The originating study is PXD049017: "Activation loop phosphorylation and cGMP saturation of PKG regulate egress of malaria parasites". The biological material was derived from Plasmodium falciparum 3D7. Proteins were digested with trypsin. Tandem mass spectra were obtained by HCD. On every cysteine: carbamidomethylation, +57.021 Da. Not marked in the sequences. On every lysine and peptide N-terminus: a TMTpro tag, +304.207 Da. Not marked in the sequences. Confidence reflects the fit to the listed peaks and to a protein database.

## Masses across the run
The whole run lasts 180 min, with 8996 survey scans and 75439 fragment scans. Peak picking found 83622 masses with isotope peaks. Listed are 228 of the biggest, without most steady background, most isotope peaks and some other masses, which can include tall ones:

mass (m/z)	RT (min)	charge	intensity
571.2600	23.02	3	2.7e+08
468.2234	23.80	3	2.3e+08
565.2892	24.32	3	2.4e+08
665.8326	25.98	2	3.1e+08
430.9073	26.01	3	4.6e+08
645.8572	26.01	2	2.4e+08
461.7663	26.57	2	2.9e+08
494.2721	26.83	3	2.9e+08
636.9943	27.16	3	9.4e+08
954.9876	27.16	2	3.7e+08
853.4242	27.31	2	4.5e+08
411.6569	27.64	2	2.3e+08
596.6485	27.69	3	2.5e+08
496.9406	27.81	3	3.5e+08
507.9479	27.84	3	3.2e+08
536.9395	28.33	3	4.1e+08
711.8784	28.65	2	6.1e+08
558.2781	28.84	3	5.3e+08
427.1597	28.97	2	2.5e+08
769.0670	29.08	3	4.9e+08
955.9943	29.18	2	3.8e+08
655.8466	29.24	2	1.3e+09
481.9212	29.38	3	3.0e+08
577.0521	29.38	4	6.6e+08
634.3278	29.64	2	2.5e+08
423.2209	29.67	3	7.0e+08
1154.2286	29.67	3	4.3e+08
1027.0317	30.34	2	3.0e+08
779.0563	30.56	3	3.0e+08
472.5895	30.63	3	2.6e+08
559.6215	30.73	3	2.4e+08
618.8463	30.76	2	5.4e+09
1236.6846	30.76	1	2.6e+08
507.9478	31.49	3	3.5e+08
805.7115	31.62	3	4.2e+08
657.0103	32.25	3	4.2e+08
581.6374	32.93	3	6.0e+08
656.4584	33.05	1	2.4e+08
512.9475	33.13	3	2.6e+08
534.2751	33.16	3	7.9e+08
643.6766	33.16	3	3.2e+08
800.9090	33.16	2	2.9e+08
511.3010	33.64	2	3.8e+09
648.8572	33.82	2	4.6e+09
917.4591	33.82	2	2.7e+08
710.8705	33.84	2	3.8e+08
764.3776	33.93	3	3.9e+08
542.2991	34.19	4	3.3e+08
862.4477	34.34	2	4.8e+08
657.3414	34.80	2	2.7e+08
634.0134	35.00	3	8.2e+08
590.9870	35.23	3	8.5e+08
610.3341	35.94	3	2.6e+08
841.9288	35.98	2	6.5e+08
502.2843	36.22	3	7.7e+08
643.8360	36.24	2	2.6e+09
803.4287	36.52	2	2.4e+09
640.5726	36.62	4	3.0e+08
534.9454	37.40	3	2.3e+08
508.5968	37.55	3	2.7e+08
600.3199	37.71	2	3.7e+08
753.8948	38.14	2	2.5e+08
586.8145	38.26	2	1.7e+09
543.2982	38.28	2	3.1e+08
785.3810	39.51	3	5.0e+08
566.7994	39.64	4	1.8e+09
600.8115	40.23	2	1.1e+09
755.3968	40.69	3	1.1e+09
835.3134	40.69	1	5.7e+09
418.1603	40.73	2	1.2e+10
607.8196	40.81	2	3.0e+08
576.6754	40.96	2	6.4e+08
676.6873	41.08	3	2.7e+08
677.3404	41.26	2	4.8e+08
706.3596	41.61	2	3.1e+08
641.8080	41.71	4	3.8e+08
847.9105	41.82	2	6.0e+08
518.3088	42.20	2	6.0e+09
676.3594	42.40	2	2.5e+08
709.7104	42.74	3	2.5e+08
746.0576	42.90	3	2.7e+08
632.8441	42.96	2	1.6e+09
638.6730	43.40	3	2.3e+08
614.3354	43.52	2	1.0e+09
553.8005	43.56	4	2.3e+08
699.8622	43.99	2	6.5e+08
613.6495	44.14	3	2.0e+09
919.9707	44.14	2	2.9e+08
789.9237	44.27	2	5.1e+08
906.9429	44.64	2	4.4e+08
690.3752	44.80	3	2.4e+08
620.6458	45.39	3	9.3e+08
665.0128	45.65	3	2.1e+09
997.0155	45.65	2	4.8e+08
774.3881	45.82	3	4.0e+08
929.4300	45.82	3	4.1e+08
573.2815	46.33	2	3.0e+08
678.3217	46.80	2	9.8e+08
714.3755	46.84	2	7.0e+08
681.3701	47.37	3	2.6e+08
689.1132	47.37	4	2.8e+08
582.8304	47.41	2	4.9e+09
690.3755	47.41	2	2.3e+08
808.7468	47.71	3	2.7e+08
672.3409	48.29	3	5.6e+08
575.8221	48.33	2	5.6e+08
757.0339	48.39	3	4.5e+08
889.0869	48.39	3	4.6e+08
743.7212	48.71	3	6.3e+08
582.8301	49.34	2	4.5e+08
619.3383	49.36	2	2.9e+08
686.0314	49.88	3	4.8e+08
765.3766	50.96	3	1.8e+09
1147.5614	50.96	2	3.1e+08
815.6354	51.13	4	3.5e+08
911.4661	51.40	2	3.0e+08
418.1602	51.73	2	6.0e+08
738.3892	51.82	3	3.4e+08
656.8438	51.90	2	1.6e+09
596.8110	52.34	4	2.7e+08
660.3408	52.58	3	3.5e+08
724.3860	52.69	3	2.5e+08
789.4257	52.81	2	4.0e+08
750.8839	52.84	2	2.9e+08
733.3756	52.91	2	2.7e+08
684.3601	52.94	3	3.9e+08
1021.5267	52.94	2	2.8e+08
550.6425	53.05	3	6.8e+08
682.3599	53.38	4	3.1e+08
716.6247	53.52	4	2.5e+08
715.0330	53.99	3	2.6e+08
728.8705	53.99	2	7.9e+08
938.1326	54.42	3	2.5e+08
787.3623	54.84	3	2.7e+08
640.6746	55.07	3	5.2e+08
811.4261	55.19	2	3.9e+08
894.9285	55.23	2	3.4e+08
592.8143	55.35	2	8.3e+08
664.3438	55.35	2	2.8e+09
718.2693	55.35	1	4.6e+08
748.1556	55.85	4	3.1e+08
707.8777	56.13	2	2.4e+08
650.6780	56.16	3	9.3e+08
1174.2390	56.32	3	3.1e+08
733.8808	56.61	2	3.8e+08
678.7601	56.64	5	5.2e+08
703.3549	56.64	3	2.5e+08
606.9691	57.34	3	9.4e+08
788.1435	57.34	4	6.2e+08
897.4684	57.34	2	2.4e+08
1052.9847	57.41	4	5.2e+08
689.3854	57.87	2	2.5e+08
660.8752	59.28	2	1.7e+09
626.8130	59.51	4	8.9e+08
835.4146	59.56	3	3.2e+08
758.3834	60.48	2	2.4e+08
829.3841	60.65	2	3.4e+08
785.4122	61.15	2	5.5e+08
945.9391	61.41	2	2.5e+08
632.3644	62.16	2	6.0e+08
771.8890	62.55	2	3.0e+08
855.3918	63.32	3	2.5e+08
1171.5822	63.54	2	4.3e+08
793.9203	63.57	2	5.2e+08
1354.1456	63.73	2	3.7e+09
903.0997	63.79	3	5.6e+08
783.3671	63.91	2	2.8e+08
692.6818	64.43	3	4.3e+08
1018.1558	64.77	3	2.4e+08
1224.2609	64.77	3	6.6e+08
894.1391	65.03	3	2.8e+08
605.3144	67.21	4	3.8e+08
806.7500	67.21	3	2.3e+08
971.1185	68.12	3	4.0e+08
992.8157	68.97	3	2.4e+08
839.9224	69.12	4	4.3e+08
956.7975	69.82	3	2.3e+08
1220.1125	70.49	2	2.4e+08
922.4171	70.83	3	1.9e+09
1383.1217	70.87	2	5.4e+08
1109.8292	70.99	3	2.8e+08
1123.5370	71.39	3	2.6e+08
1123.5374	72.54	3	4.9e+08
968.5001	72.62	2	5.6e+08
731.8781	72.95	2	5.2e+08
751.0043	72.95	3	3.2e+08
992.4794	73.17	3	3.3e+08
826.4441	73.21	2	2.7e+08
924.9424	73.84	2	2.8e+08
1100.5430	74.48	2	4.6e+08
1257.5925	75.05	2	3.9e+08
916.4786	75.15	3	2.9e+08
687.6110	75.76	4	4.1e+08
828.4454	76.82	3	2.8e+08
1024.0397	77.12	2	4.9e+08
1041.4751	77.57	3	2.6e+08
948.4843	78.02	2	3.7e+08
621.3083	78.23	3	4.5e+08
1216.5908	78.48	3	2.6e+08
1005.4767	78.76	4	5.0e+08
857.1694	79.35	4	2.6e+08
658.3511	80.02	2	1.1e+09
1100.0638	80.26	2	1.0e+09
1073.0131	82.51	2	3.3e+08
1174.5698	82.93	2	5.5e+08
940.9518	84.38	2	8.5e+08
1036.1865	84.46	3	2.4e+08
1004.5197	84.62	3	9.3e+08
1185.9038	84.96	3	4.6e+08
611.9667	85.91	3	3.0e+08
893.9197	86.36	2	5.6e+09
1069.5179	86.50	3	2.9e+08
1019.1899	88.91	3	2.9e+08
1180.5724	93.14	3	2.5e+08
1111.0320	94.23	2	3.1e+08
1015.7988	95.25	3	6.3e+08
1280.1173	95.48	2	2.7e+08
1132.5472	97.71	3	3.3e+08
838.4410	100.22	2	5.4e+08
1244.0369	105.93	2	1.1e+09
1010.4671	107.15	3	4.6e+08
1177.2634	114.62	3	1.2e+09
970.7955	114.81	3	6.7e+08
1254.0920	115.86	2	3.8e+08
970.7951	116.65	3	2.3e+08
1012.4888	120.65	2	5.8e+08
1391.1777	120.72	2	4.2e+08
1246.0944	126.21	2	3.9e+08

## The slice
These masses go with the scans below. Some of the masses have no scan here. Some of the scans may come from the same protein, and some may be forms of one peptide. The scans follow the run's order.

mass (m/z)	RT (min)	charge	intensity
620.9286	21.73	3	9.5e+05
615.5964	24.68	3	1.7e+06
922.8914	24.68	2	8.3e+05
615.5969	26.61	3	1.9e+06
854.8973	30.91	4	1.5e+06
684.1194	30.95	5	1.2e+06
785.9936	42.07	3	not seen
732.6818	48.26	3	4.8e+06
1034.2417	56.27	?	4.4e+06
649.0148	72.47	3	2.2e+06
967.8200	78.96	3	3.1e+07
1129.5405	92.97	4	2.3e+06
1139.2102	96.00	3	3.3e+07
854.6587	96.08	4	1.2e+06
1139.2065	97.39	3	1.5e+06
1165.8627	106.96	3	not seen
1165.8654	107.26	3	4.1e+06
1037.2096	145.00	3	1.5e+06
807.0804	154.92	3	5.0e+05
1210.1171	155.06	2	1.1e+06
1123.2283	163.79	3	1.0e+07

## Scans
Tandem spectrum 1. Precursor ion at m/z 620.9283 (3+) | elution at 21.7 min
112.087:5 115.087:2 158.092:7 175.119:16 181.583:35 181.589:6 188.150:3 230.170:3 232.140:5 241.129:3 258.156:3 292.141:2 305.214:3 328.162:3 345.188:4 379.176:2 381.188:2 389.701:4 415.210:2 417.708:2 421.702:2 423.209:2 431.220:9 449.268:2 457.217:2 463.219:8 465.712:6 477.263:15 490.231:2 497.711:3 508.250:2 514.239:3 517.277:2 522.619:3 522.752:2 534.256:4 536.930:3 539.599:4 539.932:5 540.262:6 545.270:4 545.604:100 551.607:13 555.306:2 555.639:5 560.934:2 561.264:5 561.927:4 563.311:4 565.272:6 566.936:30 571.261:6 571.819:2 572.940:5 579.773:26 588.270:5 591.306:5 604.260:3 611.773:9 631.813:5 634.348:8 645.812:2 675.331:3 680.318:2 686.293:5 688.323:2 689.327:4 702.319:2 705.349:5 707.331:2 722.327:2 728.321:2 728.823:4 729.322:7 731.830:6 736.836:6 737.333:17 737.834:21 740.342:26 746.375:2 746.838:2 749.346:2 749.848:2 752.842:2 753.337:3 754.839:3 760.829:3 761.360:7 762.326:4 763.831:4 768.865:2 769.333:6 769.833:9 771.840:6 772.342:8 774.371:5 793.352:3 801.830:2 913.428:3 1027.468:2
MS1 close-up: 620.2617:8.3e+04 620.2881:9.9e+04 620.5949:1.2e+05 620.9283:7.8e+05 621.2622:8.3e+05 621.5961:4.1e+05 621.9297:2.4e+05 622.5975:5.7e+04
Peak annotations: 112.087 = R-NH3 immonium, 158.092 = y1-NH3, 175.119 = y1, 258.156 = y2-CH4SO, 305.214 = cleaved tag, 345.188 = y3-CH4SO, 389.701 = y7-CH4SO++, 421.702 = y7++, 449.268 = a2, 477.263 = b2, 508.250 = y4-CH4SO, 563.311 = a3, 565.272 = y5-CH4SO, 588.270 = precursor-H3PO4+++, 591.306 = b3, 686.293 = y6, 688.323 = b4-NH3, 705.349 = b4, 774.371 = b5-H3PO4
Hits:
1) GDNNS[+79.9663]M[+15.9949]RGGYSM[+15.9949]R [fairly high, 90%]
Protein: Uncharacterized protein (PF3D7_0807600, C0H4S8)

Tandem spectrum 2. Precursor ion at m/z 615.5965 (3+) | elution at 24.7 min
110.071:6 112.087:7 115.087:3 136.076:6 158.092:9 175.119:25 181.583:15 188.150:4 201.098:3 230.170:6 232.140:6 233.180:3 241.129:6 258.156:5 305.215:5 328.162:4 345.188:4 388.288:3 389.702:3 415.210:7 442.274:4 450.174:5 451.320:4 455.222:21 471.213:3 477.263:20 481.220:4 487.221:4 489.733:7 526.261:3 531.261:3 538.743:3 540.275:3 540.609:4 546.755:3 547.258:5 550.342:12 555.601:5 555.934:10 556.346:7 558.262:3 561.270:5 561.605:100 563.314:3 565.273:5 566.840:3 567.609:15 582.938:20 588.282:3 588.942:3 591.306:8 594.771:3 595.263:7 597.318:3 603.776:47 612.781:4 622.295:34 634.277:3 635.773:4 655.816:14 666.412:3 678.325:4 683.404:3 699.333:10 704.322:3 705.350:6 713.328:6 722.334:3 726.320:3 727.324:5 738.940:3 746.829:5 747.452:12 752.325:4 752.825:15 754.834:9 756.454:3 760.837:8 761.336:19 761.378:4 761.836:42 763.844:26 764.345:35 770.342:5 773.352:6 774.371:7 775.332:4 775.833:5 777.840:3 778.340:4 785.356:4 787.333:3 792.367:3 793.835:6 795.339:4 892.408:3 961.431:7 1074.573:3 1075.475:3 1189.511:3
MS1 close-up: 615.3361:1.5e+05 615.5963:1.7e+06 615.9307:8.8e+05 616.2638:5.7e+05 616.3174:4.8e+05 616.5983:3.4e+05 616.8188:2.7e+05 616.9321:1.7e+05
Against scan 1, the neutral mass is about 16.00 Da lighter. Recurring here: scan 1's b2, b3, b4 and y1.
Peak annotations: 112.087 = R-NH3 immonium, 136.076 = Y immonium, 158.092 = y1-NH3, 175.119 = y1, 258.156 = y2-CH4SO, 305.215 = cleaved tag, 345.188 = y3-CH4SO, 455.222 = y8-CH4SO++, 477.263 = b2, 487.221 = y8++, 531.261 = b7-H3PO4++, 563.314 = a3, 565.273 = y5-CH4SO, 582.938 = precursor-H3PO4+++, 588.282 = b9-H3PO4++, 591.306 = b3, 622.295 = y6-CH4SO, 635.773 = y11-H3PO4++, 705.350 = b4, 713.328 = b11-H3PO4++, 774.371 = b5-H3PO4
Hits:
1) GDNNS[+79.9663]MRGGYSM[+15.9949]R [fairly high, 85%]
2) something unlisted [very low, 15%]
Protein: Uncharacterized protein (PF3D7_0807600, C0H4S8)

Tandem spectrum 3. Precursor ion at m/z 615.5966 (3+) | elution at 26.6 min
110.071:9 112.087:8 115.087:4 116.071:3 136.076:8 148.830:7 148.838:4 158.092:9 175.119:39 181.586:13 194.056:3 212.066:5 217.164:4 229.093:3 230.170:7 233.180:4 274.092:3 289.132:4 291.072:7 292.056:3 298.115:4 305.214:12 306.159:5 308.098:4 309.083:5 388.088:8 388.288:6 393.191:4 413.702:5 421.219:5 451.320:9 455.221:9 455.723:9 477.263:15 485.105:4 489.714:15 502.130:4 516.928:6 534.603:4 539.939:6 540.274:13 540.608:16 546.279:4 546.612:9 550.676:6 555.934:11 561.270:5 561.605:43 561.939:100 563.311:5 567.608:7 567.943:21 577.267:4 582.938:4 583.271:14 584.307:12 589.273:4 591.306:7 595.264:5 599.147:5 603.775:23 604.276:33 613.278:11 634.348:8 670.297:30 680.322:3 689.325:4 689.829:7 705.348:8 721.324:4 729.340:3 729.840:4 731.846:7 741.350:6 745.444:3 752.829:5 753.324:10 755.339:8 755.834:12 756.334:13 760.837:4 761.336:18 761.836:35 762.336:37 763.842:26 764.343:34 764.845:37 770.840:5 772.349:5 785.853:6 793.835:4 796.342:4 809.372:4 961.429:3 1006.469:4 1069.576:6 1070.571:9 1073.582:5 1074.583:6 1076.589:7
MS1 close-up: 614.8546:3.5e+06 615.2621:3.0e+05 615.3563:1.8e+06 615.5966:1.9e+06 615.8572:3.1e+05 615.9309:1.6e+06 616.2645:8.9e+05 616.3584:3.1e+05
The same precursor as scan 2, but 2 min later. A modification may sit on another residue here, which would move the fragments between the two sites. Shared peaks include scan 2's b2, b3, b4 and y1.
Peak annotations: 112.087 = R-NH3 immonium, 136.076 = Y immonium, 158.092 = y1-NH3, 175.119 = y1, 289.132 = y2-NH3, 305.214 = cleaved tag, 306.159 = y2, 393.191 = y3, 413.702 = y7++, 477.263 = b2, 563.311 = a3, 582.938 = precursor-H3PO4+++, 591.306 = b3, 595.264 = y5-H2O, 613.278 = y5, 670.297 = y6, 705.348 = b4, 721.324 = b11-H3PO4++, 809.372 = y7-NH3
Hits:
1) GDNNS[+79.9663]M[+15.9949]RGGYSMR [high, 99%]
Protein: Uncharacterized protein (PF3D7_0807600, C0H4S8)

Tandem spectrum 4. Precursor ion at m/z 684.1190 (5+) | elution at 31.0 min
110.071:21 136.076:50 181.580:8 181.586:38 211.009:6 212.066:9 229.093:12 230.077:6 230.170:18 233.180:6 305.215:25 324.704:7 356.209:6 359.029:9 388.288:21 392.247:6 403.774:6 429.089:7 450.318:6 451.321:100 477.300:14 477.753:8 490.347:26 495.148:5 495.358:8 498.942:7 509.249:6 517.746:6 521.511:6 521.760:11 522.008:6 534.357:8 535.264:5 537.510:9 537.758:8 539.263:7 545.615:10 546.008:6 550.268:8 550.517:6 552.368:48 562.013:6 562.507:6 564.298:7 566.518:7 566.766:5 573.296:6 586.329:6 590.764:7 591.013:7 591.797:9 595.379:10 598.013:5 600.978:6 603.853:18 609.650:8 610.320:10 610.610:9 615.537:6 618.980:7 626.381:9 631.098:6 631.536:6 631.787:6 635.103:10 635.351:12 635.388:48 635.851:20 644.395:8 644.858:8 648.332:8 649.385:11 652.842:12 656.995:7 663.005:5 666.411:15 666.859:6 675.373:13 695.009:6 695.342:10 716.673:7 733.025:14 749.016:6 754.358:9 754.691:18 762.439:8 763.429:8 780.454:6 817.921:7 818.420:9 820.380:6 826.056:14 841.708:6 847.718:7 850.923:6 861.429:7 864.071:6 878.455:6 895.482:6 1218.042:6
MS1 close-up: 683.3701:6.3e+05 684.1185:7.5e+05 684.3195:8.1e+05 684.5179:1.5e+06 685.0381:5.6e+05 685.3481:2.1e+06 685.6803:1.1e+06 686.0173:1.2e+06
Peak annotations: 110.071 = H immonium, 136.076 = Y immonium, 305.215 = cleaved tag, 324.704 = y3-H2O++, 356.209 = b3++, 392.247 = b1, 451.321 = y1, 477.753 = b5++, 534.357 = y2-H2O, 552.368 = y2, 591.797 = b7++, 648.332 = b8++, 649.385 = y3-NH3, 666.411 = y3, 762.439 = y4-H2O, 763.429 = y4-NH3, 780.454 = y4, 817.921 = b11-H3PO4++, 818.420 = b11-H3PO4++ isotope, 878.455 = y5-NH3, 895.482 = y5
Hits:
1) SYRNENNIRNS[+79.9663]M[+15.9949]HNNNYDNNTK [high, 98%]
Protein: Uncharacterized protein (PF3D7_0807600, C0H4S8)

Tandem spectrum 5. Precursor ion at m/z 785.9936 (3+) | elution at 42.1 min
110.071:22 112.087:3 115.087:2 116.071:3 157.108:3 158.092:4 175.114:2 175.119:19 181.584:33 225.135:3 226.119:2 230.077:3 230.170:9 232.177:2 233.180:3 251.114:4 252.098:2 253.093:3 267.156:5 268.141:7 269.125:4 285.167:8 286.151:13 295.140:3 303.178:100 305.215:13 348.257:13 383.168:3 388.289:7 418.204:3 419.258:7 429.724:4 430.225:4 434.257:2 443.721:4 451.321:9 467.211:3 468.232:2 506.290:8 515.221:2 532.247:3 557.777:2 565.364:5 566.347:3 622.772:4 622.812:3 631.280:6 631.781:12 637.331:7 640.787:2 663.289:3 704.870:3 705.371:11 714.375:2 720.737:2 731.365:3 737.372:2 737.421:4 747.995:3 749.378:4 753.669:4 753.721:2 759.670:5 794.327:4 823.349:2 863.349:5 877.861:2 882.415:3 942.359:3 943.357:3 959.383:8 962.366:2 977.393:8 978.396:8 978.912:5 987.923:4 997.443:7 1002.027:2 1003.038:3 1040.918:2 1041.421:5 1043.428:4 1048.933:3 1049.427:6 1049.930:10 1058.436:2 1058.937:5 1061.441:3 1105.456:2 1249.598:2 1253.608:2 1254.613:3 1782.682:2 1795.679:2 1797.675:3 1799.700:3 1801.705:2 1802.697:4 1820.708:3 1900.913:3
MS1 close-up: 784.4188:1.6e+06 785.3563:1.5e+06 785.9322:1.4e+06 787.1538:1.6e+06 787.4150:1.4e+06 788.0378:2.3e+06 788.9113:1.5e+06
Peak annotations: 112.087 = R-NH3 immonium, 157.108 = y1-H2O, 158.092 = y1-NH3, 175.119 = y1, 285.167 = y2-H2O, 286.151 = y2-NH3, 303.178 = y2, 305.215 = cleaved tag, 418.204 = y3, 419.258 = b1, 506.290 = b2, 515.221 = y4-NH3, 532.247 = y4, 631.280 = y10-H3PO4++, 637.331 = b3, 663.289 = y5, 794.327 = y6, 863.349 = y7-H3PO4, 882.415 = b5, 977.393 = y8-H3PO4, 978.396 = y8-H3PO4 isotope, 997.443 = b6
Hits:
1) NSMMNDQRNS[+79.9663]MMNDQR [high, 99%]
Protein: Uncharacterized protein (PF3D7_0807600, C0H4S8)

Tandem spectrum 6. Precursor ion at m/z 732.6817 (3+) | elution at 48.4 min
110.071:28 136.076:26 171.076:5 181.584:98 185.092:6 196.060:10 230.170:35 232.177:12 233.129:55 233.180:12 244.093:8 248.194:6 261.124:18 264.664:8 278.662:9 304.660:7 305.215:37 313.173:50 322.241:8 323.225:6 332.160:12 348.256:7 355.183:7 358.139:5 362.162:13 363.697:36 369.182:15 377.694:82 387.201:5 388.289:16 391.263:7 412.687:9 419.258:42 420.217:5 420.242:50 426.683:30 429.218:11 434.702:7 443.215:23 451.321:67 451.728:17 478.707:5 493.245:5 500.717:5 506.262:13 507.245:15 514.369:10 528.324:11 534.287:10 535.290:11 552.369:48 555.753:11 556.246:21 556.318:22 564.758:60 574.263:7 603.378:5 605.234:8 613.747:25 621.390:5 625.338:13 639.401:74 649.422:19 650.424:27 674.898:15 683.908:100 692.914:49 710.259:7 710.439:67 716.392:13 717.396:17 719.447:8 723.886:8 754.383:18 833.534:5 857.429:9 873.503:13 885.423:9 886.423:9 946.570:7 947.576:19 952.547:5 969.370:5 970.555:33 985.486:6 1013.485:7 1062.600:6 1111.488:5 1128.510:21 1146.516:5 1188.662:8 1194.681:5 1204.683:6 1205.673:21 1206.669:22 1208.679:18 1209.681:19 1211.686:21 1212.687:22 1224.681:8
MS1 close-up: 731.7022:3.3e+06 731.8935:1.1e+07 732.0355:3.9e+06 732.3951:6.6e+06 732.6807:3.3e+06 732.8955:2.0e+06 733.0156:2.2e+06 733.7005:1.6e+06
Peak annotations: 110.071 = H immonium, 136.076 = Y immonium, 233.129 = PY-CO internal, 244.093 = QD internal, 261.124 = PY internal, 278.662 = b2++, 305.215 = cleaved tag, 313.173 = b3-H3PO4++, 332.160 = PYA internal, 362.162 = b3++, 377.694 = b4-H3PO4++, 391.263 = a1, 419.258 = b1, 426.683 = b4++, 443.215 = b5-H3PO4++, 451.321 = y1, 507.245 = b6-H3PO4++, 528.324 = a2, 534.287 = y7-H2O++, 552.369 = y2, 556.318 = b2, 564.758 = b7-H3PO4++, 605.234 = b7-NH3++, 613.747 = b7++, 621.390 = y3-H2O, 625.338 = b3-H3PO4, 639.401 = y3, 710.439 = y4, 754.383 = b4-H3PO4, 873.503 = y5, 885.423 = b5-H3PO4, 886.423 = b5-H3PO4 isotope, 952.547 = y6-H2O, 970.555 = y6, 1013.485 = b6-H3PO4, 1128.510 = b7-H3PO4
Hits:
1) NHS[+79.9663]EMQDPYASTK [high, 99%]
Protein: Uncharacterized protein (PF3D7_0807600, C0H4S8)

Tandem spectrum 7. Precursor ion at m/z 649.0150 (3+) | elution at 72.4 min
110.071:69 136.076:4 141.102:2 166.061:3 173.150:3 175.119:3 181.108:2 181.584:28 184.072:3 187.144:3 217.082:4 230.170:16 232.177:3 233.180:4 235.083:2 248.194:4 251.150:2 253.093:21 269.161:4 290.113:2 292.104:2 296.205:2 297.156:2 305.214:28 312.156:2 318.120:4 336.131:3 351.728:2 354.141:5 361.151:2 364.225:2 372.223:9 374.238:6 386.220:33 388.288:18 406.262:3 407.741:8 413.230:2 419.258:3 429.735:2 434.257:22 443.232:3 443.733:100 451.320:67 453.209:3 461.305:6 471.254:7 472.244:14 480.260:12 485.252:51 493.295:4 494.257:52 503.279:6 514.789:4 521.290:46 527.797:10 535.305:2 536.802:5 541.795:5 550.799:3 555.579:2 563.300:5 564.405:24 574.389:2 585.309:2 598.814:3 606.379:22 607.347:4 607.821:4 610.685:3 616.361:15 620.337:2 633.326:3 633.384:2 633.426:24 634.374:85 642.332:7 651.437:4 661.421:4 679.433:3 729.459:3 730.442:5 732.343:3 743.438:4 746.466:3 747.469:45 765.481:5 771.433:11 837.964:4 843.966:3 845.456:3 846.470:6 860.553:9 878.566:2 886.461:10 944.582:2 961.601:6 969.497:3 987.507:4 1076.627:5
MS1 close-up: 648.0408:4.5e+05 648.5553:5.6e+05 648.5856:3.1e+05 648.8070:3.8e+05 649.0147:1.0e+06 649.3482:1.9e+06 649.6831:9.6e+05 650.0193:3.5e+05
Peak annotations: 110.071 = H immonium, 217.082 = DT internal, 251.150 = IH internal, 253.093 = HD internal, 305.214 = cleaved tag, 336.131 = HDT-H2O internal, 354.141 = HDT internal, 374.238 = y4-H3PO4++, 386.220 = b4++, 406.262 = a1, 434.257 = b1, 443.733 = b5++, 451.320 = y1, 453.209 = SIHD internal, 471.254 = y5-NH3++, 485.252 = b6-H2O++, 493.295 = a2, 494.257 = b6++, 503.279 = b2-H2O, 521.290 = b2, 541.795 = b7-H2O++, 550.799 = b7++, 564.405 = y2, 598.814 = b8-H2O++, 606.379 = a3, 607.347 = y8-H3PO4++, 607.821 = b8++, 616.361 = precursor-H3PO4+++, 633.426 = y3-H3PO4, 634.374 = b3, 642.332 = b9-H3PO4++, 743.438 = a4, 747.469 = y4-H3PO4, 771.433 = b4, 860.553 = y5-H3PO4, 886.461 = b5, 961.601 = y6-H3PO4, 969.497 = b6-H2O, 987.507 = b6, 1076.627 = y7-H3PO4
Hits:
1) ESIHDTINS[+79.9663]LK [fairly high, 95%]
Protein: Uncharacterized protein (PF3D7_0807600, C0H4S8)

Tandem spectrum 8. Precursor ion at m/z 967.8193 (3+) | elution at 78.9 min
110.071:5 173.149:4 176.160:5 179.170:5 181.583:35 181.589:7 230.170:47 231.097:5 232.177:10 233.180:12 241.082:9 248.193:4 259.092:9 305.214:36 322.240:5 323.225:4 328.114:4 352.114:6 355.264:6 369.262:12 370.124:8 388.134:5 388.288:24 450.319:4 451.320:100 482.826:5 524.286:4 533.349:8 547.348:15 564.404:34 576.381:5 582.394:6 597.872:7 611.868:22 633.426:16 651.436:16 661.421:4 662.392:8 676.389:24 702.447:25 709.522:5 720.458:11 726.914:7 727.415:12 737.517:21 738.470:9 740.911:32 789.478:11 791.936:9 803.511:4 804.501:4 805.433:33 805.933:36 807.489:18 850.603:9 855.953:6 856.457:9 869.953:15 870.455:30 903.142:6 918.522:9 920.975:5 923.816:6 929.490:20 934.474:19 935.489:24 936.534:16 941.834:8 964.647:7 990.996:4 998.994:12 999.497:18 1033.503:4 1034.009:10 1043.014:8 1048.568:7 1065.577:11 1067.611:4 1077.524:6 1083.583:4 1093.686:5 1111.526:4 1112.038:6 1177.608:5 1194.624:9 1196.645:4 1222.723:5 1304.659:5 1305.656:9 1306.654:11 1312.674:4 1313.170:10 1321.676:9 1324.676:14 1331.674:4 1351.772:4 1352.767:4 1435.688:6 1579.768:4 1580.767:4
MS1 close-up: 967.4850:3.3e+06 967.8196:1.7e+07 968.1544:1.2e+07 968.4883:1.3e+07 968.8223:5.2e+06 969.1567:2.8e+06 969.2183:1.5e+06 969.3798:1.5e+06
Peak annotations: 231.097 = EE-CO internal, 241.082 = EE-H2O internal, 259.092 = EE internal, 305.214 = cleaved tag, 369.262 = b1++, 370.124 = EEE-H2O internal, 388.134 = EEE internal, 451.320 = y1, 482.826 = b3++, 547.348 = b4++, 564.404 = y2, 611.868 = b5++, 633.426 = y3-H2O, 651.436 = y3, 676.389 = b6++, 709.522 = a1, 720.458 = y4-H2O, 737.517 = b1, 738.470 = y4, 740.911 = b7++, 805.433 = b8++, 805.933 = b8++ isotope, 807.489 = y5-H3PO4, 850.603 = b2, 869.953 = b9++, 870.455 = b9++ isotope, 934.474 = b10++, 936.534 = y6-H3PO4, 964.647 = b3, 998.994 = b11++, 999.497 = b11++ isotope, 1033.503 = b12-H3PO4++, 1034.009 = b12-H3PO4++ isotope, 1065.577 = y7-H3PO4, 1093.686 = b4, 1194.624 = y8-H3PO4, 1222.723 = b5, 1351.772 = b6, 1352.767 = b6 isotope
Hits:
1) KINEEEEEEEES[+79.9663]SSLK [fairly high, 90%]
2) KINEEEEEEEESS[+79.9663]SLK [very low, 5%]
The doubt is over which residue is modified.
Protein: Transcription factor 25, putative (PF3D7_0506800, Q8I434)

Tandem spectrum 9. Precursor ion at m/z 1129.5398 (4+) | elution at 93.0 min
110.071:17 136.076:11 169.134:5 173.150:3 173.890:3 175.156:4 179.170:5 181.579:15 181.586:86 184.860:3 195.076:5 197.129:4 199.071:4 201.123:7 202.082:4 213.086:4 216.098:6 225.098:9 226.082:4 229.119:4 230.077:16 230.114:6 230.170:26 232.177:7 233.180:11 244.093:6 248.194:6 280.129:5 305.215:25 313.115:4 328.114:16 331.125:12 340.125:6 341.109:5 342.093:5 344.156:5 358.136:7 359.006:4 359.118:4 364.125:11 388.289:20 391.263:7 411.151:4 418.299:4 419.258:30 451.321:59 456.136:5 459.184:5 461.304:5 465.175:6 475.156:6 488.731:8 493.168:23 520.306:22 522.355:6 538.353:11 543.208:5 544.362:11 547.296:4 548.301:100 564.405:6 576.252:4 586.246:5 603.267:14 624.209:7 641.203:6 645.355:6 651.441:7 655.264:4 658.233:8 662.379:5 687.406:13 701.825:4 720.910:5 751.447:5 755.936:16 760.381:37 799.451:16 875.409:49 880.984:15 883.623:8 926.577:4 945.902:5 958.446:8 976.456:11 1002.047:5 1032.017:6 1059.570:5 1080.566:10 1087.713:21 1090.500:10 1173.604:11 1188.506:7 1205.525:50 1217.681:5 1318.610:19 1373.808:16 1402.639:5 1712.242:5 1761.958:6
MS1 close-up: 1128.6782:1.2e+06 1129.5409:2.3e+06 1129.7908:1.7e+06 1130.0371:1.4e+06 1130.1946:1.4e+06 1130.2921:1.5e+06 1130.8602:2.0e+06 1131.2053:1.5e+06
Peak annotations: 110.071 = H immonium, 136.076 = Y immonium, 201.123 = DL-CO internal, 202.082 = ND-CO internal, 213.086 = PD internal, 216.098 = TN internal, 225.098 = SH internal, 226.082 = NE-H2O internal, 229.119 = DL internal, 230.077 = ND internal, 230.114 = TQ internal, 244.093 = NE internal, 305.215 = cleaved tag, 313.115 = DTN-H2O internal, 328.114 = PDD internal, 331.125 = DTN internal, 341.109 = DNE-H2O internal, 344.156 = TQN internal, 358.136 = QND internal, 359.118 = DNE internal, 391.263 = a1, 419.258 = b1, 451.321 = y1, 459.184 = TQND internal, 520.306 = a2, 543.208 = PDDTN internal, 544.362 = y4++, 548.301 = b2, 645.355 = b3, 658.233 = PDDTND internal, 687.406 = y7++, 755.936 = y8++, 760.381 = b4, 799.451 = y9++, 875.409 = b5, 880.984 = y10++, 883.623 = y2, 958.446 = b6-H2O, 976.456 = b6, 1002.047 = y12++, 1087.713 = y4, 1090.500 = b7, 1173.604 = y15++, 1188.506 = b8-NH3, 1205.525 = b8, 1318.610 = b9, 1373.808 = y7, 1402.639 = b10-NH3
Hits:
1) NEPDDTNDLTQNDIS[+79.9663]LNDNEIYSHGNDGFKK [medium, 80%]
2) NEPDDTNDLT[+79.9663]QNDISLNDNEIYSHGNDGFKK [very low, 20%]
The doubt is over which residue is modified.
Protein: Uncharacterized protein (PF3D7_0807600, C0H4S8)

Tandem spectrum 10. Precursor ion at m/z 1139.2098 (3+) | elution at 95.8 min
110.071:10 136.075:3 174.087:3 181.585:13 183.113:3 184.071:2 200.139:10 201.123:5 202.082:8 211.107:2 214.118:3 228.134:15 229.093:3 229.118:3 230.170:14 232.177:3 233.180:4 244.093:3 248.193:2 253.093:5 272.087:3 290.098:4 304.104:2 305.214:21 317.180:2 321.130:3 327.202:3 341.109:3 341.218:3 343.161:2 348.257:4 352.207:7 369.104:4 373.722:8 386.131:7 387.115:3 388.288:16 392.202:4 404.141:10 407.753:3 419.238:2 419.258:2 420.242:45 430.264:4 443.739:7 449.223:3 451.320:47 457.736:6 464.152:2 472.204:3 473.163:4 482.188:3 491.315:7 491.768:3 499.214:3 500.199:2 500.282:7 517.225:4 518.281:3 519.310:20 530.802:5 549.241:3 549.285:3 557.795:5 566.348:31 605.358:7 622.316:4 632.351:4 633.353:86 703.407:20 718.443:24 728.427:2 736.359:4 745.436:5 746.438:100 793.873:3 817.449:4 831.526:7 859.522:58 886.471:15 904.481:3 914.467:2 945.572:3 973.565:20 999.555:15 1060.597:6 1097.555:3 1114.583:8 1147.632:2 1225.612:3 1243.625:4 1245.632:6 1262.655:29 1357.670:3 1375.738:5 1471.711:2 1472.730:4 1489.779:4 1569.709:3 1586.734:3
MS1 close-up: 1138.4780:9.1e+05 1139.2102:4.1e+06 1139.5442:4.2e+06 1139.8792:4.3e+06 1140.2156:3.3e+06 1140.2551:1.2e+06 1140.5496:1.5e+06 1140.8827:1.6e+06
Peak annotations: 110.071 = H immonium, 174.087 = NS-CO internal, 184.071 = NS-H2O internal, 200.139 = NL-CO internal, 201.123 = DI-CO internal, 202.082 = NS internal, 214.118 = VN internal, 228.134 = NL internal, 229.093 = NN internal, 229.118 = DI internal, 244.093 = NE internal, 253.093 = HD internal, 272.087 = SSD-H2O internal, 290.098 = SSD internal, 305.214 = cleaved tag, 327.202 = VNL internal, 341.218 = NLI internal, 343.161 = DIN internal, 352.207 = y3++, 404.141 = NSSD internal, 420.242 = b1, 443.739 = y5-H3PO4++, 451.320 = y1, 472.204 = NLED internal, 473.163 = EDNN internal, 491.315 = a2, 500.282 = y6-H3PO4++, 519.310 = b2, 557.795 = y7-H3PO4++, 566.348 = y2, 605.358 = a3, 622.316 = y8-H3PO4++, 633.353 = b3, 703.407 = y3, 718.443 = a4, 728.427 = b4-H2O, 736.359 = y10-H3PO4++, 746.438 = b4, 793.873 = y11-H3PO4++, 817.449 = y4, 831.526 = a5, 859.522 = b5, 886.471 = y5-H3PO4, 945.572 = a6, 973.565 = b6, 999.555 = y6-H3PO4, 1060.597 = b7, 1114.583 = y7-H3PO4, 1147.632 = b8, 1243.625 = y8-H3PO4, 1245.632 = b9-NH3, 1262.655 = b9, 1357.670 = y9-H3PO4, 1375.738 = b10, 1471.711 = y10-H3PO4, 1489.779 = b11, 1586.734 = y11-H3PO4
Hits:
1) DVNLINSSDINLEDNNEDIS[+79.9663]NHDK [high, 99%]
Protein: Uncharacterized protein (PF3D7_0807600, C0H4S8)

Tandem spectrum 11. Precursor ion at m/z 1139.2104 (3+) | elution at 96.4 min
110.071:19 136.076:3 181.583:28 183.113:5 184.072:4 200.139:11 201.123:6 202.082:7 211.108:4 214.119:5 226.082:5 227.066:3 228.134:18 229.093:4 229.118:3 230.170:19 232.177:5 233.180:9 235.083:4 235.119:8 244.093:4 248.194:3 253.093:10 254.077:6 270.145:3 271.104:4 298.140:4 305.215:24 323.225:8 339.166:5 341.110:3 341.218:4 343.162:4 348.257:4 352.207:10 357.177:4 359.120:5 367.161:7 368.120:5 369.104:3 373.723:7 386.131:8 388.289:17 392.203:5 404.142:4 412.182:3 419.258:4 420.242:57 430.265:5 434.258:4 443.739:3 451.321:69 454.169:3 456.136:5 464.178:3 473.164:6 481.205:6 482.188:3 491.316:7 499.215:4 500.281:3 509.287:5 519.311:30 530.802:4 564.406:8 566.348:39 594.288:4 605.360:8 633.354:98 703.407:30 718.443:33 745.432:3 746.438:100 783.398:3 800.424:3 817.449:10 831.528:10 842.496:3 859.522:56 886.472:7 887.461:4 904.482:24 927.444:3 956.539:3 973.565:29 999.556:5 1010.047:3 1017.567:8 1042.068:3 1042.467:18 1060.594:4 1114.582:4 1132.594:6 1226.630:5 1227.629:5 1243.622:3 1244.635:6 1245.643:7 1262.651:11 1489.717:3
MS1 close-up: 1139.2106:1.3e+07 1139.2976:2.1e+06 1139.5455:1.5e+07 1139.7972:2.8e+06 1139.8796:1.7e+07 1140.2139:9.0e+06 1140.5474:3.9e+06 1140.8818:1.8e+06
The same precursor as scan 10. A modification may sit on another residue here, which would move the fragments between the two sites. Shared peaks include that scan's b5, b6, b7, y1, y2, y3, y3++ and y4.
Peak annotations: 110.071 = H immonium, 183.113 = IS-H2O internal, 184.072 = NS-H2O internal, 200.139 = NL-CO internal, 201.123 = IS internal, 202.082 = NS internal, 214.119 = VN internal, 226.082 = NE-H2O internal, 228.134 = NL internal, 229.093 = NN internal, 229.118 = DI internal, 244.093 = NE internal, 253.093 = HD internal, 305.215 = cleaved tag, 339.166 = NLE-H2O internal, 341.110 = EDN-H2O internal, 341.218 = NLI internal, 343.162 = DIN internal, 352.207 = y3++, 357.177 = NLE internal, 359.120 = EDN internal, 420.242 = b1, 443.739 = y5-H2O++, 451.321 = y1, 454.169 = SNHD internal, 473.164 = EDNN internal, 491.316 = a2, 500.281 = y6-H2O++, 509.287 = y6++, 519.311 = b2, 566.348 = y2, 605.360 = a3, 633.354 = b3, 703.407 = y3, 718.443 = a4, 746.438 = b4, 800.424 = y4-NH3, 817.449 = y4, 831.528 = a5, 842.496 = b5-NH3, 859.522 = b5, 886.472 = y5-H2O, 887.461 = y5-NH3, 904.482 = y5, 956.539 = b6-NH3, 973.565 = b6, 999.556 = y6-H2O, 1017.567 = y6, 1060.594 = b7, 1114.582 = y7-H2O, 1132.594 = y7, 1243.622 = y8-H2O, 1489.717 = y10
Hits:
1) DVNLINSS[+79.9663]DINLEDNNEDISNHDK [fairly high, 95%]
Protein: Uncharacterized protein (PF3D7_0807600, C0H4S8)

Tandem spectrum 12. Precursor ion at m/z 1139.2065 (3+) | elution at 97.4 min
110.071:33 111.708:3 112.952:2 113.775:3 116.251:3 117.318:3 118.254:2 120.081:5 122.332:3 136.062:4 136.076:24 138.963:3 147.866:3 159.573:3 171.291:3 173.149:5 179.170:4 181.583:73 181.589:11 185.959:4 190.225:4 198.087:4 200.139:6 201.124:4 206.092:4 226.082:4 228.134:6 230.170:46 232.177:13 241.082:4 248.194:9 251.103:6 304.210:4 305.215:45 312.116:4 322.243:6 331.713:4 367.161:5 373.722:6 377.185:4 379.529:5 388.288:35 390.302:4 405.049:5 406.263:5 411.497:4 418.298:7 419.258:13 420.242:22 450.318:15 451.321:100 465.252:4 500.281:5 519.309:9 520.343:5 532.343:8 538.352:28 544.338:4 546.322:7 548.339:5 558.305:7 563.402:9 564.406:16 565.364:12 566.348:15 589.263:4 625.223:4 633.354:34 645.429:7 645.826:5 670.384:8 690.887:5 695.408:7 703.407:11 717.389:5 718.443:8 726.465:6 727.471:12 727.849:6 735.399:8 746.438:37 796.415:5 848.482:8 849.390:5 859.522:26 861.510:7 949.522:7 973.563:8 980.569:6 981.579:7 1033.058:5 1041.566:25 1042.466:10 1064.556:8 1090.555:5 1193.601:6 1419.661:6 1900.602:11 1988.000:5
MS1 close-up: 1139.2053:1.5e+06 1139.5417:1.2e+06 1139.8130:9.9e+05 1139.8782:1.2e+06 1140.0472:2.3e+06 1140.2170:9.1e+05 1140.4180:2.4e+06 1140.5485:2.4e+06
Same precursor as scan 10, but 2 min later. Shared peaks include scan 10's b2, b3, b4, b5, b6, y1, y2 and y3.
Peak annotations: 110.071 = H immonium, 305.215 = cleaved tag, 420.242 = b1, 451.321 = y1, 500.281 = y6-H3PO4++, 519.309 = b2, 548.339 = y2-H2O, 566.348 = y2, 633.354 = b3, 703.407 = y3, 718.443 = a4, 746.438 = b4, 859.522 = b5, 973.563 = b6
Hits:
1) DVNLINSSDINLEDNNEDIS[+79.9663]NHDK [low, 60%]
2) DVNLINSS[+79.9663]DINLEDNNEDISNHDK [very low, 15%]
3) DVNLINS[+79.9663]SDINLEDNNEDISNHDK [very low, 15%]
The doubt is over which residue is modified.
Protein: Uncharacterized protein (PF3D7_0807600, C0H4S8)

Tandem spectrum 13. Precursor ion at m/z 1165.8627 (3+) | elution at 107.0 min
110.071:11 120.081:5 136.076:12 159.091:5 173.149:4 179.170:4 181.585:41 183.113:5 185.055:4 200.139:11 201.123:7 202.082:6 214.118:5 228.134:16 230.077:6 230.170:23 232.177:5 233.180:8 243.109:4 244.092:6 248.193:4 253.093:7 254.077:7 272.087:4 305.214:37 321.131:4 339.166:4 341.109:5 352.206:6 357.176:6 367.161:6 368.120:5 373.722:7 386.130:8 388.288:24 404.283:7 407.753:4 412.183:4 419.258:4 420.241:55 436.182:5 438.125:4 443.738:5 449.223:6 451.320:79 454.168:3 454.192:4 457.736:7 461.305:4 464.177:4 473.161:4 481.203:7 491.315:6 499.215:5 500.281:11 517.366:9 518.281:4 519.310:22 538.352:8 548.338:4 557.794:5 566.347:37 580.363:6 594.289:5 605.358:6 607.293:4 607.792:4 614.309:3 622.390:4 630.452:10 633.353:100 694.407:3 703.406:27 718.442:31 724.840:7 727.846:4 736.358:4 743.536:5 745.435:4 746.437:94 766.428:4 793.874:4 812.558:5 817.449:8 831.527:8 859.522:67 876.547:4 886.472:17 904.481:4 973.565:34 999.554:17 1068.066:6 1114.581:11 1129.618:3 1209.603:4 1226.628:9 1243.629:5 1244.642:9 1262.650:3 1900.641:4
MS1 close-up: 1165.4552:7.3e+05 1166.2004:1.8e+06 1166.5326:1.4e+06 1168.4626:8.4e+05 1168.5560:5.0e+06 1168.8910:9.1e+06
Relative to scan 11, the neutral mass is about 79.96 Da heavier. The peaks in common include scan 11's b4, b5, b6, y1, y2, y3, y3++ and y4.
Peak annotations: 110.071 = H immonium, 200.139 = NL-CO internal, 202.082 = NS internal, 214.118 = VN internal, 228.134 = NL internal, 230.077 = DN internal, 244.092 = NE internal, 253.093 = HD internal, 305.214 = cleaved tag, 339.166 = NLE-H2O internal, 352.206 = y3++, 357.176 = NLE internal, 420.241 = b1, 443.738 = y5-H3PO4++, 451.320 = y1, 473.161 = EDNN internal, 491.315 = a2, 500.281 = y6-H3PO4++, 519.310 = b2, 548.338 = y2-H2O, 557.794 = y7-H3PO4++, 566.347 = y2, 605.358 = a3, 633.353 = b3, 703.406 = y3, 718.442 = a4, 736.358 = y10-H3PO4++, 746.437 = b4, 793.874 = y11-H3PO4++, 817.449 = y4, 831.527 = a5, 859.522 = b5, 886.472 = y5-H3PO4, 973.565 = b6, 999.554 = y6-H3PO4, 1114.581 = y7-H3PO4, 1129.618 = b8-H3PO4, 1243.629 = y8-H3PO4, 1244.642 = b9-H3PO4
Hits:
1) DVNLINSS[+79.9663]DINLEDNNEDIS[+79.9663]NHDK [low, 55%]
2) DVNLINS[+79.9663]SDINLEDNNEDIS[+79.9663]NHDK [low, 45%]
The doubt is over which residue is modified.
Protein: Uncharacterized protein (PF3D7_0807600, C0H4S8)

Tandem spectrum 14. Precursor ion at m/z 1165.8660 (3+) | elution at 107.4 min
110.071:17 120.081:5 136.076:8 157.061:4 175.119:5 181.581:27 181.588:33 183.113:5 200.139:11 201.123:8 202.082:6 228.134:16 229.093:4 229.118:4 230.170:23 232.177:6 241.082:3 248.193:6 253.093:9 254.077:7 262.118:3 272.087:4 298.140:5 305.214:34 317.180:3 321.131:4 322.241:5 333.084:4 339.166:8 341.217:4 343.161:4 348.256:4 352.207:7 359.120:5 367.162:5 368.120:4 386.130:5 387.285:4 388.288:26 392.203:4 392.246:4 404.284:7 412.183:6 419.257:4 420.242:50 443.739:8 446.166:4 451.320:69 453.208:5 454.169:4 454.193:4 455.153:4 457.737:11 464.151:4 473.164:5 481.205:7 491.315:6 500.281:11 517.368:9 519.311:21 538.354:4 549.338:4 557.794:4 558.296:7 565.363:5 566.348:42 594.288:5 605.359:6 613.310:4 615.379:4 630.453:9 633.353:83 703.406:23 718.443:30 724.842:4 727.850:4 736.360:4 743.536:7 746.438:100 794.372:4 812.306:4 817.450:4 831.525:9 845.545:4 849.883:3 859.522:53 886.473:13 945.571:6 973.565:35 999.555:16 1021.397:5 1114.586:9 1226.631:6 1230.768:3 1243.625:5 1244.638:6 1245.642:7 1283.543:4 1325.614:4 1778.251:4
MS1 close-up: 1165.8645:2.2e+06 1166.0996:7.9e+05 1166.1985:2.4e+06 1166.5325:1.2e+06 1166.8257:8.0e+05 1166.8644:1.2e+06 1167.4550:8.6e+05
Compared with scan 11, the neutral mass is about 79.97 Da heavier. The peaks in common include that scan's b4, b5, b6, y1, y2, y3, y3++ and y4.
Peak annotations: 110.071 = H immonium, 200.139 = NL-CO internal, 201.123 = DI-CO internal, 202.082 = NS internal, 228.134 = NL internal, 229.093 = NN internal, 229.118 = DI internal, 253.093 = HD internal, 305.214 = cleaved tag, 341.217 = NLI internal, 343.161 = DIN internal, 352.207 = y3++, 359.120 = EDN internal, 392.246 = a1, 420.242 = b1, 443.739 = y5-H3PO4++, 451.320 = y1, 473.164 = EDNN internal, 491.315 = a2, 500.281 = y6-H3PO4++, 519.311 = b2, 557.794 = y7-H3PO4++, 566.348 = y2, 605.359 = a3, 633.353 = b3, 703.406 = y3, 718.443 = a4, 736.360 = y10-H3PO4++, 746.438 = b4, 817.450 = y4, 831.525 = a5, 859.522 = b5, 886.473 = y5-H3PO4, 945.571 = a6, 973.565 = b6, 999.555 = y6-H3PO4, 1114.586 = y7-H3PO4, 1243.625 = y8-H3PO4, 1244.638 = b9-H3PO4, 1245.642 = b9-H3PO4 isotope
Hits:
1) DVNLINSS[+79.9663]DINLEDNNEDIS[+79.9663]NHDK [low, 60%]
2) DVNLINS[+79.9663]SDINLEDNNEDIS[+79.9663]NHDK [low, 40%]
The doubt is over which residue is modified.
Protein: Uncharacterized protein (PF3D7_0807600, C0H4S8)

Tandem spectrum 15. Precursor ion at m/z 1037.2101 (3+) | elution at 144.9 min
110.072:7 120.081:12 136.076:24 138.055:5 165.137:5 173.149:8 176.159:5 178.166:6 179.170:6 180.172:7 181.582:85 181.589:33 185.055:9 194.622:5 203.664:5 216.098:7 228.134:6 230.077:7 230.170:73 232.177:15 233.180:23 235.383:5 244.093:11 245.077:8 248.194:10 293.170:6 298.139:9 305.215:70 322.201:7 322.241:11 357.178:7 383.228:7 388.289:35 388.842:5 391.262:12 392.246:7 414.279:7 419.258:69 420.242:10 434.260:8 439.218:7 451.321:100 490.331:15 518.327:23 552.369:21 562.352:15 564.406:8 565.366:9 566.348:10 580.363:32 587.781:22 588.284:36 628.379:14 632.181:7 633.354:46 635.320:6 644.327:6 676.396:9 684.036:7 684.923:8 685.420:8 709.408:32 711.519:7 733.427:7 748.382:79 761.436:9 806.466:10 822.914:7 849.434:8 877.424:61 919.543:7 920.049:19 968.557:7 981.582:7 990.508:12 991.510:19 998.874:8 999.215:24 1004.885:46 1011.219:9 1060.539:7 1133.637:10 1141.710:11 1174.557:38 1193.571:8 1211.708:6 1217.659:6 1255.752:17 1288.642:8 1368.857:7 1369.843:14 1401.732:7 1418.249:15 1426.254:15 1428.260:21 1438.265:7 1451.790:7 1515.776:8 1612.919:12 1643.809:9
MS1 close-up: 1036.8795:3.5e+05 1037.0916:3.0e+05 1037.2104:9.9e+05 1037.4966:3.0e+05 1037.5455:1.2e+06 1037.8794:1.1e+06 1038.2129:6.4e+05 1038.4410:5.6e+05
Peak annotations: 305.215 = cleaved tag, 357.178 = LNE internal, 391.262 = a1, 419.258 = b1, 451.321 = y1, 490.331 = a2, 518.327 = b2, 562.352 = y2-H2O, 580.363 = y2, 628.379 = y5++, 633.354 = b3, 676.396 = NKE internal, 684.923 = y6++, 685.420 = y6++ isotope, 709.408 = y3, 748.382 = b4, 806.466 = y8++, 849.434 = a5, 877.424 = b5, 919.543 = y10++, 968.557 = y11-NH3++, 990.508 = b6, 1141.710 = y4, 1174.557 = b8-H3PO4, 1255.752 = y5, 1643.809 = b12-H3PO4
Hits:
1) NVDDEIS[+79.9663]DILNEINKEEK [high, 99%]
Protein: Transcription factor 25, putative (PF3D7_0506800, Q8I434)

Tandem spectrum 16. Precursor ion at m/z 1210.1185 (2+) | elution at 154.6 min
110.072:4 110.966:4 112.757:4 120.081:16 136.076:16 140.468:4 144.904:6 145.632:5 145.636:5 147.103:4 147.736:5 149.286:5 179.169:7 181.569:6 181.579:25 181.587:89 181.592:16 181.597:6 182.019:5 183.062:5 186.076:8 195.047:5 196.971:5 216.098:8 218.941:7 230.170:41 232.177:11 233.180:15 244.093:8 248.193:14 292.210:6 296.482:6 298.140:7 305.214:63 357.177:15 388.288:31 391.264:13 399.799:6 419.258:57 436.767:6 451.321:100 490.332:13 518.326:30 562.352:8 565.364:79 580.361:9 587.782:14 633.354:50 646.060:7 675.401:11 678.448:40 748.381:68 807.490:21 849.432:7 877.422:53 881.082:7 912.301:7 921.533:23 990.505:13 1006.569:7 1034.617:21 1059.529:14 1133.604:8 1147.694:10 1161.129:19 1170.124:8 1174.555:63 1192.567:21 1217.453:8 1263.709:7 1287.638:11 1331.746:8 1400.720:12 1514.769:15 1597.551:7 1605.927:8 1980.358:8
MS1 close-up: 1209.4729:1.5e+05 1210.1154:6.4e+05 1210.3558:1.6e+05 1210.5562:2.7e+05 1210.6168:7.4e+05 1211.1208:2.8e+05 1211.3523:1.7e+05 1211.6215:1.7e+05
Relative to scan 15, this peptide measures about 690.39 Da lighter. Recurring here: scan 15's b1, b2, b3, b4, b5, b6 and y1. Shifted by that mass: scan 15's y5 to 565.364 (y2 here).
Peak annotations: 216.098 = NE-CO internal, 244.093 = NE internal, 305.214 = cleaved tag, 357.177 = LNE internal, 391.264 = a1, 419.258 = b1, 451.321 = y1, 490.332 = a2, 518.326 = b2, 565.364 = y2, 633.354 = b3, 678.448 = y3, 748.381 = b4, 807.490 = y4, 849.432 = a5, 877.422 = b5, 921.533 = y5, 990.505 = b6, 1034.617 = y6, 1059.529 = b7-H3PO4, 1147.694 = y7, 1161.129 = precursor-H3PO4++, 1174.555 = b8-H3PO4, 1287.638 = b9-H3PO4, 1331.746 = y9-H3PO4, 1400.720 = b10-H3PO4, 1514.769 = b11-H3PO4
Hits:
1) NVDDEIS[+79.9663]DILNEINK [high, 99%]
Protein: Transcription factor 25, putative (PF3D7_0506800, Q8I434)

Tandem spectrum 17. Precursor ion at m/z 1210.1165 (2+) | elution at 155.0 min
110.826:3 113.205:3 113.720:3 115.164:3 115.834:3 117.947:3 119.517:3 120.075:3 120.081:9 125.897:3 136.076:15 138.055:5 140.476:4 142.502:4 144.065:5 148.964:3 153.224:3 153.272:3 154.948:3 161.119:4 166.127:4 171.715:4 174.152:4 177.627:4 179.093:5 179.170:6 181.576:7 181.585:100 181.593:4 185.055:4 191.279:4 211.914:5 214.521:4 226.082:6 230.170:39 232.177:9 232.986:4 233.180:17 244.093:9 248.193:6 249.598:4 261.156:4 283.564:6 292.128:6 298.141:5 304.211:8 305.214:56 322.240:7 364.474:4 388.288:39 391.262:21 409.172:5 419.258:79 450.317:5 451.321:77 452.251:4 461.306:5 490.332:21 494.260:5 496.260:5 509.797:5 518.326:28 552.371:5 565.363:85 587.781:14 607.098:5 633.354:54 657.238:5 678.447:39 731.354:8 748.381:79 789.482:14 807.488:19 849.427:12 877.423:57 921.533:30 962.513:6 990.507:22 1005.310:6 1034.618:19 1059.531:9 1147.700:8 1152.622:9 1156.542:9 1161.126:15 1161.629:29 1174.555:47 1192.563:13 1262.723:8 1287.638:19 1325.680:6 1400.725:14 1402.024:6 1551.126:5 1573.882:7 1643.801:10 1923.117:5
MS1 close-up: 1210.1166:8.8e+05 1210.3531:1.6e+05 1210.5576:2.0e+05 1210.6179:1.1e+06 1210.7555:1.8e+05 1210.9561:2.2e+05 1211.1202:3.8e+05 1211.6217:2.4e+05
Same precursor as scan 16 and at about the same time. Recurring here: that scan's b6, y1, y2, y3, y4, y5, y6 and y7.
Peak annotations: 226.082 = NE-H2O internal, 244.093 = NE internal, 305.214 = cleaved tag, 391.262 = a1, 419.258 = b1, 451.321 = y1, 490.332 = a2, 518.326 = b2, 565.363 = y2, 633.354 = b3, 678.447 = y3, 731.354 = b4-NH3, 748.381 = b4, 789.482 = y4-H2O, 807.488 = y4, 849.427 = a5, 877.423 = b5, 921.533 = y5, 962.513 = a6, 990.507 = b6, 1034.618 = y6, 1059.531 = b7-H3PO4, 1147.700 = y7, 1161.126 = precursor-H3PO4++, 1161.629 = precursor-H3PO4++ isotope, 1174.555 = b8-H3PO4, 1262.723 = y8, 1287.638 = b9-H3PO4, 1400.725 = b10-H3PO4, 1573.882 = y11-H3PO4, 1643.801 = b12-H3PO4
Hits:
1) NVDDEIS[+79.9663]DILNEINK [high, 99%]
Protein: Transcription factor 25, putative (PF3D7_0506800, Q8I434)

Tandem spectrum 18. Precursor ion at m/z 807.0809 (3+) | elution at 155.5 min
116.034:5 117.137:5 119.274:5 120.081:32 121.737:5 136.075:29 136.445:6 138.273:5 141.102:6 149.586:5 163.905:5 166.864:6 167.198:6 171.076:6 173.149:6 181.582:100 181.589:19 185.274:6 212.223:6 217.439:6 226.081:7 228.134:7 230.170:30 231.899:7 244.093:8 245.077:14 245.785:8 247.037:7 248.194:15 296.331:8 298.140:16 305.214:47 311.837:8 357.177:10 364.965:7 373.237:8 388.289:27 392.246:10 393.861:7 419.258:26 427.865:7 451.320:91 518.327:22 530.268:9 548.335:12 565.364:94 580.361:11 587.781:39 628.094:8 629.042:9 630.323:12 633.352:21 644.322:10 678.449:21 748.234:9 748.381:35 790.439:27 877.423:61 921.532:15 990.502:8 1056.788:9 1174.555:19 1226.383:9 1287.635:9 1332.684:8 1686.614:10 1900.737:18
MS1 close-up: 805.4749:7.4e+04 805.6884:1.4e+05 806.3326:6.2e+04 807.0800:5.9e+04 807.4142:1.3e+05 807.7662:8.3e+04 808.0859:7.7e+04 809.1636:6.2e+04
The same neutral mass as scan 16, in a different charge state. Shared peaks include that scan's b3, b4, b5, b6, y1, y2, y3 and y5.
Peak annotations: 305.214 = cleaved tag, 357.177 = LNE internal, 419.258 = b1, 451.320 = y1, 518.327 = b2, 548.335 = y2-NH3, 565.364 = y2, 633.352 = b3, 678.449 = y3, 748.381 = b4, 877.423 = b5, 921.532 = y5, 990.502 = b6, 1174.555 = b8-H3PO4, 1287.635 = b9-H3PO4
Hits:
1) NVDDEIS[+79.9663]DILNEINK [high, 99%]
Protein: Transcription factor 25, putative (PF3D7_0506800, Q8I434)

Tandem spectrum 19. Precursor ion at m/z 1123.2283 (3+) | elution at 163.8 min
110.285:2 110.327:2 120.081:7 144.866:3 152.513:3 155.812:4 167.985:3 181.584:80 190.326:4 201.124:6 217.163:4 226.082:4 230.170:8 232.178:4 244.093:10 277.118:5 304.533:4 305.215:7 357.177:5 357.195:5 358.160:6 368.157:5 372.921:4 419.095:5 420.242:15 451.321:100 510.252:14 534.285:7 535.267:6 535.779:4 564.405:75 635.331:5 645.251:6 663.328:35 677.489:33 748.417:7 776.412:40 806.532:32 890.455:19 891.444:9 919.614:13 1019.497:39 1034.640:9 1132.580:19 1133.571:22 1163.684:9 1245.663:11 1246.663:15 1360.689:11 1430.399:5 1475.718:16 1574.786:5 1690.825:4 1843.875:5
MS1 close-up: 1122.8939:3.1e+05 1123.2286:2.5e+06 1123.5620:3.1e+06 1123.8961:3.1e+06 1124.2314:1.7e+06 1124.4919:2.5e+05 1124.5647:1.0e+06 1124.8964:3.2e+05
Peak annotations: 120.081 = F immonium, 226.082 = NE-H2O internal, 244.093 = NE internal, 277.118 = FE internal, 305.215 = cleaved tag, 357.177 = NEI internal, 358.160 = EDI internal, 420.242 = b1, 451.321 = y1, 534.285 = b2, 564.405 = y2, 635.331 = a3, 663.328 = b3, 677.489 = y3, 748.417 = a4, 776.412 = b4, 806.532 = y4, 890.455 = b5, 919.614 = y5, 1019.497 = b6, 1034.640 = y6, 1132.580 = b7, 1163.684 = y7, 1245.663 = b8, 1246.663 = b8 isotope, 1360.689 = b9, 1475.718 = b10, 1574.786 = b11
Hits:
1) DNEINELLDDVNTS[+79.9663]TFEDIEIIK [low, 50%]
2) DNEINELLDDVNTST[+79.9663]FEDIEIIK [very low, 25%]
3) DNEINELLDDVNT[+79.9663]STFEDIEIIK [very low, 25%]
The doubt is over which residue is modified.
Protein: Uncharacterized protein (PF3D7_0807600, C0H4S8)

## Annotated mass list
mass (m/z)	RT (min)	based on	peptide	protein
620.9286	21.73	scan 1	GDNNS[+79.9663]M[+15.9949]RGGYSM[+15.9949]R	Uncharacterized protein (C0H4S8)
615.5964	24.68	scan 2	GDNNS[+79.9663]MRGGYSM[+15.9949]R	Uncharacterized protein (C0H4S8)
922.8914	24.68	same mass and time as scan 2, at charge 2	GDNNS[+79.9663]MRGGYSM[+15.9949]R	Uncharacterized protein (C0H4S8)
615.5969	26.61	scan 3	GDNNS[+79.9663]M[+15.9949]RGGYSMR	Uncharacterized protein (C0H4S8)
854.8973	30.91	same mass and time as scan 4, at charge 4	SYRNENNIRNS[+79.9663]M[+15.9949]HNNNYDNNTK	Uncharacterized protein (C0H4S8)
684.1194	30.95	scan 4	SYRNENNIRNS[+79.9663]M[+15.9949]HNNNYDNNTK	Uncharacterized protein (C0H4S8)
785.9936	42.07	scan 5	NSMMNDQRNS[+79.9663]MMNDQR	Uncharacterized protein (C0H4S8)
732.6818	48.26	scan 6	NHS[+79.9663]EMQDPYASTK	Uncharacterized protein (C0H4S8)
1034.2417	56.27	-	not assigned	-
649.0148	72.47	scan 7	ESIHDTINS[+79.9663]LK	Uncharacterized protein (C0H4S8)
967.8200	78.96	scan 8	KINEEEEEEEES[+79.9663]SSLK (site uncertain)	Transcription factor 25, putative (Q8I434)
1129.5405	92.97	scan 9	NEPDDTNDLTQNDIS[+79.9663]LNDNEIYSHGNDGFKK (site uncertain)	Uncharacterized protein (C0H4S8)
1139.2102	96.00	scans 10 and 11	DVNLINSSDINLEDNNEDIS[+79.9663]NHDK	Uncharacterized protein (C0H4S8)
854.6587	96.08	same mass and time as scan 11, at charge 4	DVNLINSS[+79.9663]DINLEDNNEDISNHDK	Uncharacterized protein (C0H4S8)
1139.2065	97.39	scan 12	DVNLINSSDINLEDNNEDIS[+79.9663]NHDK (site uncertain)	Uncharacterized protein (C0H4S8)
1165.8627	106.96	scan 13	DVNLINSS[+79.9663]DINLEDNNEDIS[+79.9663]NHDK (site uncertain)	Uncharacterized protein (C0H4S8)
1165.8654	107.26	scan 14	DVNLINSS[+79.9663]DINLEDNNEDIS[+79.9663]NHDK (site uncertain)	Uncharacterized protein (C0H4S8)
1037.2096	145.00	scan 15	NVDDEIS[+79.9663]DILNEINKEEK	Transcription factor 25, putative (Q8I434)
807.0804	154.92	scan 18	NVDDEIS[+79.9663]DILNEINK	Transcription factor 25, putative (Q8I434)
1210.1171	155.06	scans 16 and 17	NVDDEIS[+79.9663]DILNEINK	Transcription factor 25, putative (Q8I434)
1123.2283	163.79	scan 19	DNEINELLDDVNTS[+79.9663]TFEDIEIIK (site uncertain)	Uncharacterized protein (C0H4S8)

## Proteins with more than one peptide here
- Scans 1, 2, 3, 4, 5, 6, 7, 9, 10, 11, 12, 13, 14 and 19: 8 peptides of Uncharacterized protein (PF3D7_0807600, C0H4S8). These scans cover residues 251-292, 414-437, 635-657, 1009-1030, 1101-1113, 1198-1213 and 1270-1282 of its 1334 residues.
- Scans 8, 15, 16, 17 and 18: 3 peptides of Transcription factor 25, putative (PF3D7_0506800, Q8I434). These scans cover residues 20-35 and 127-144 of its 929 residues.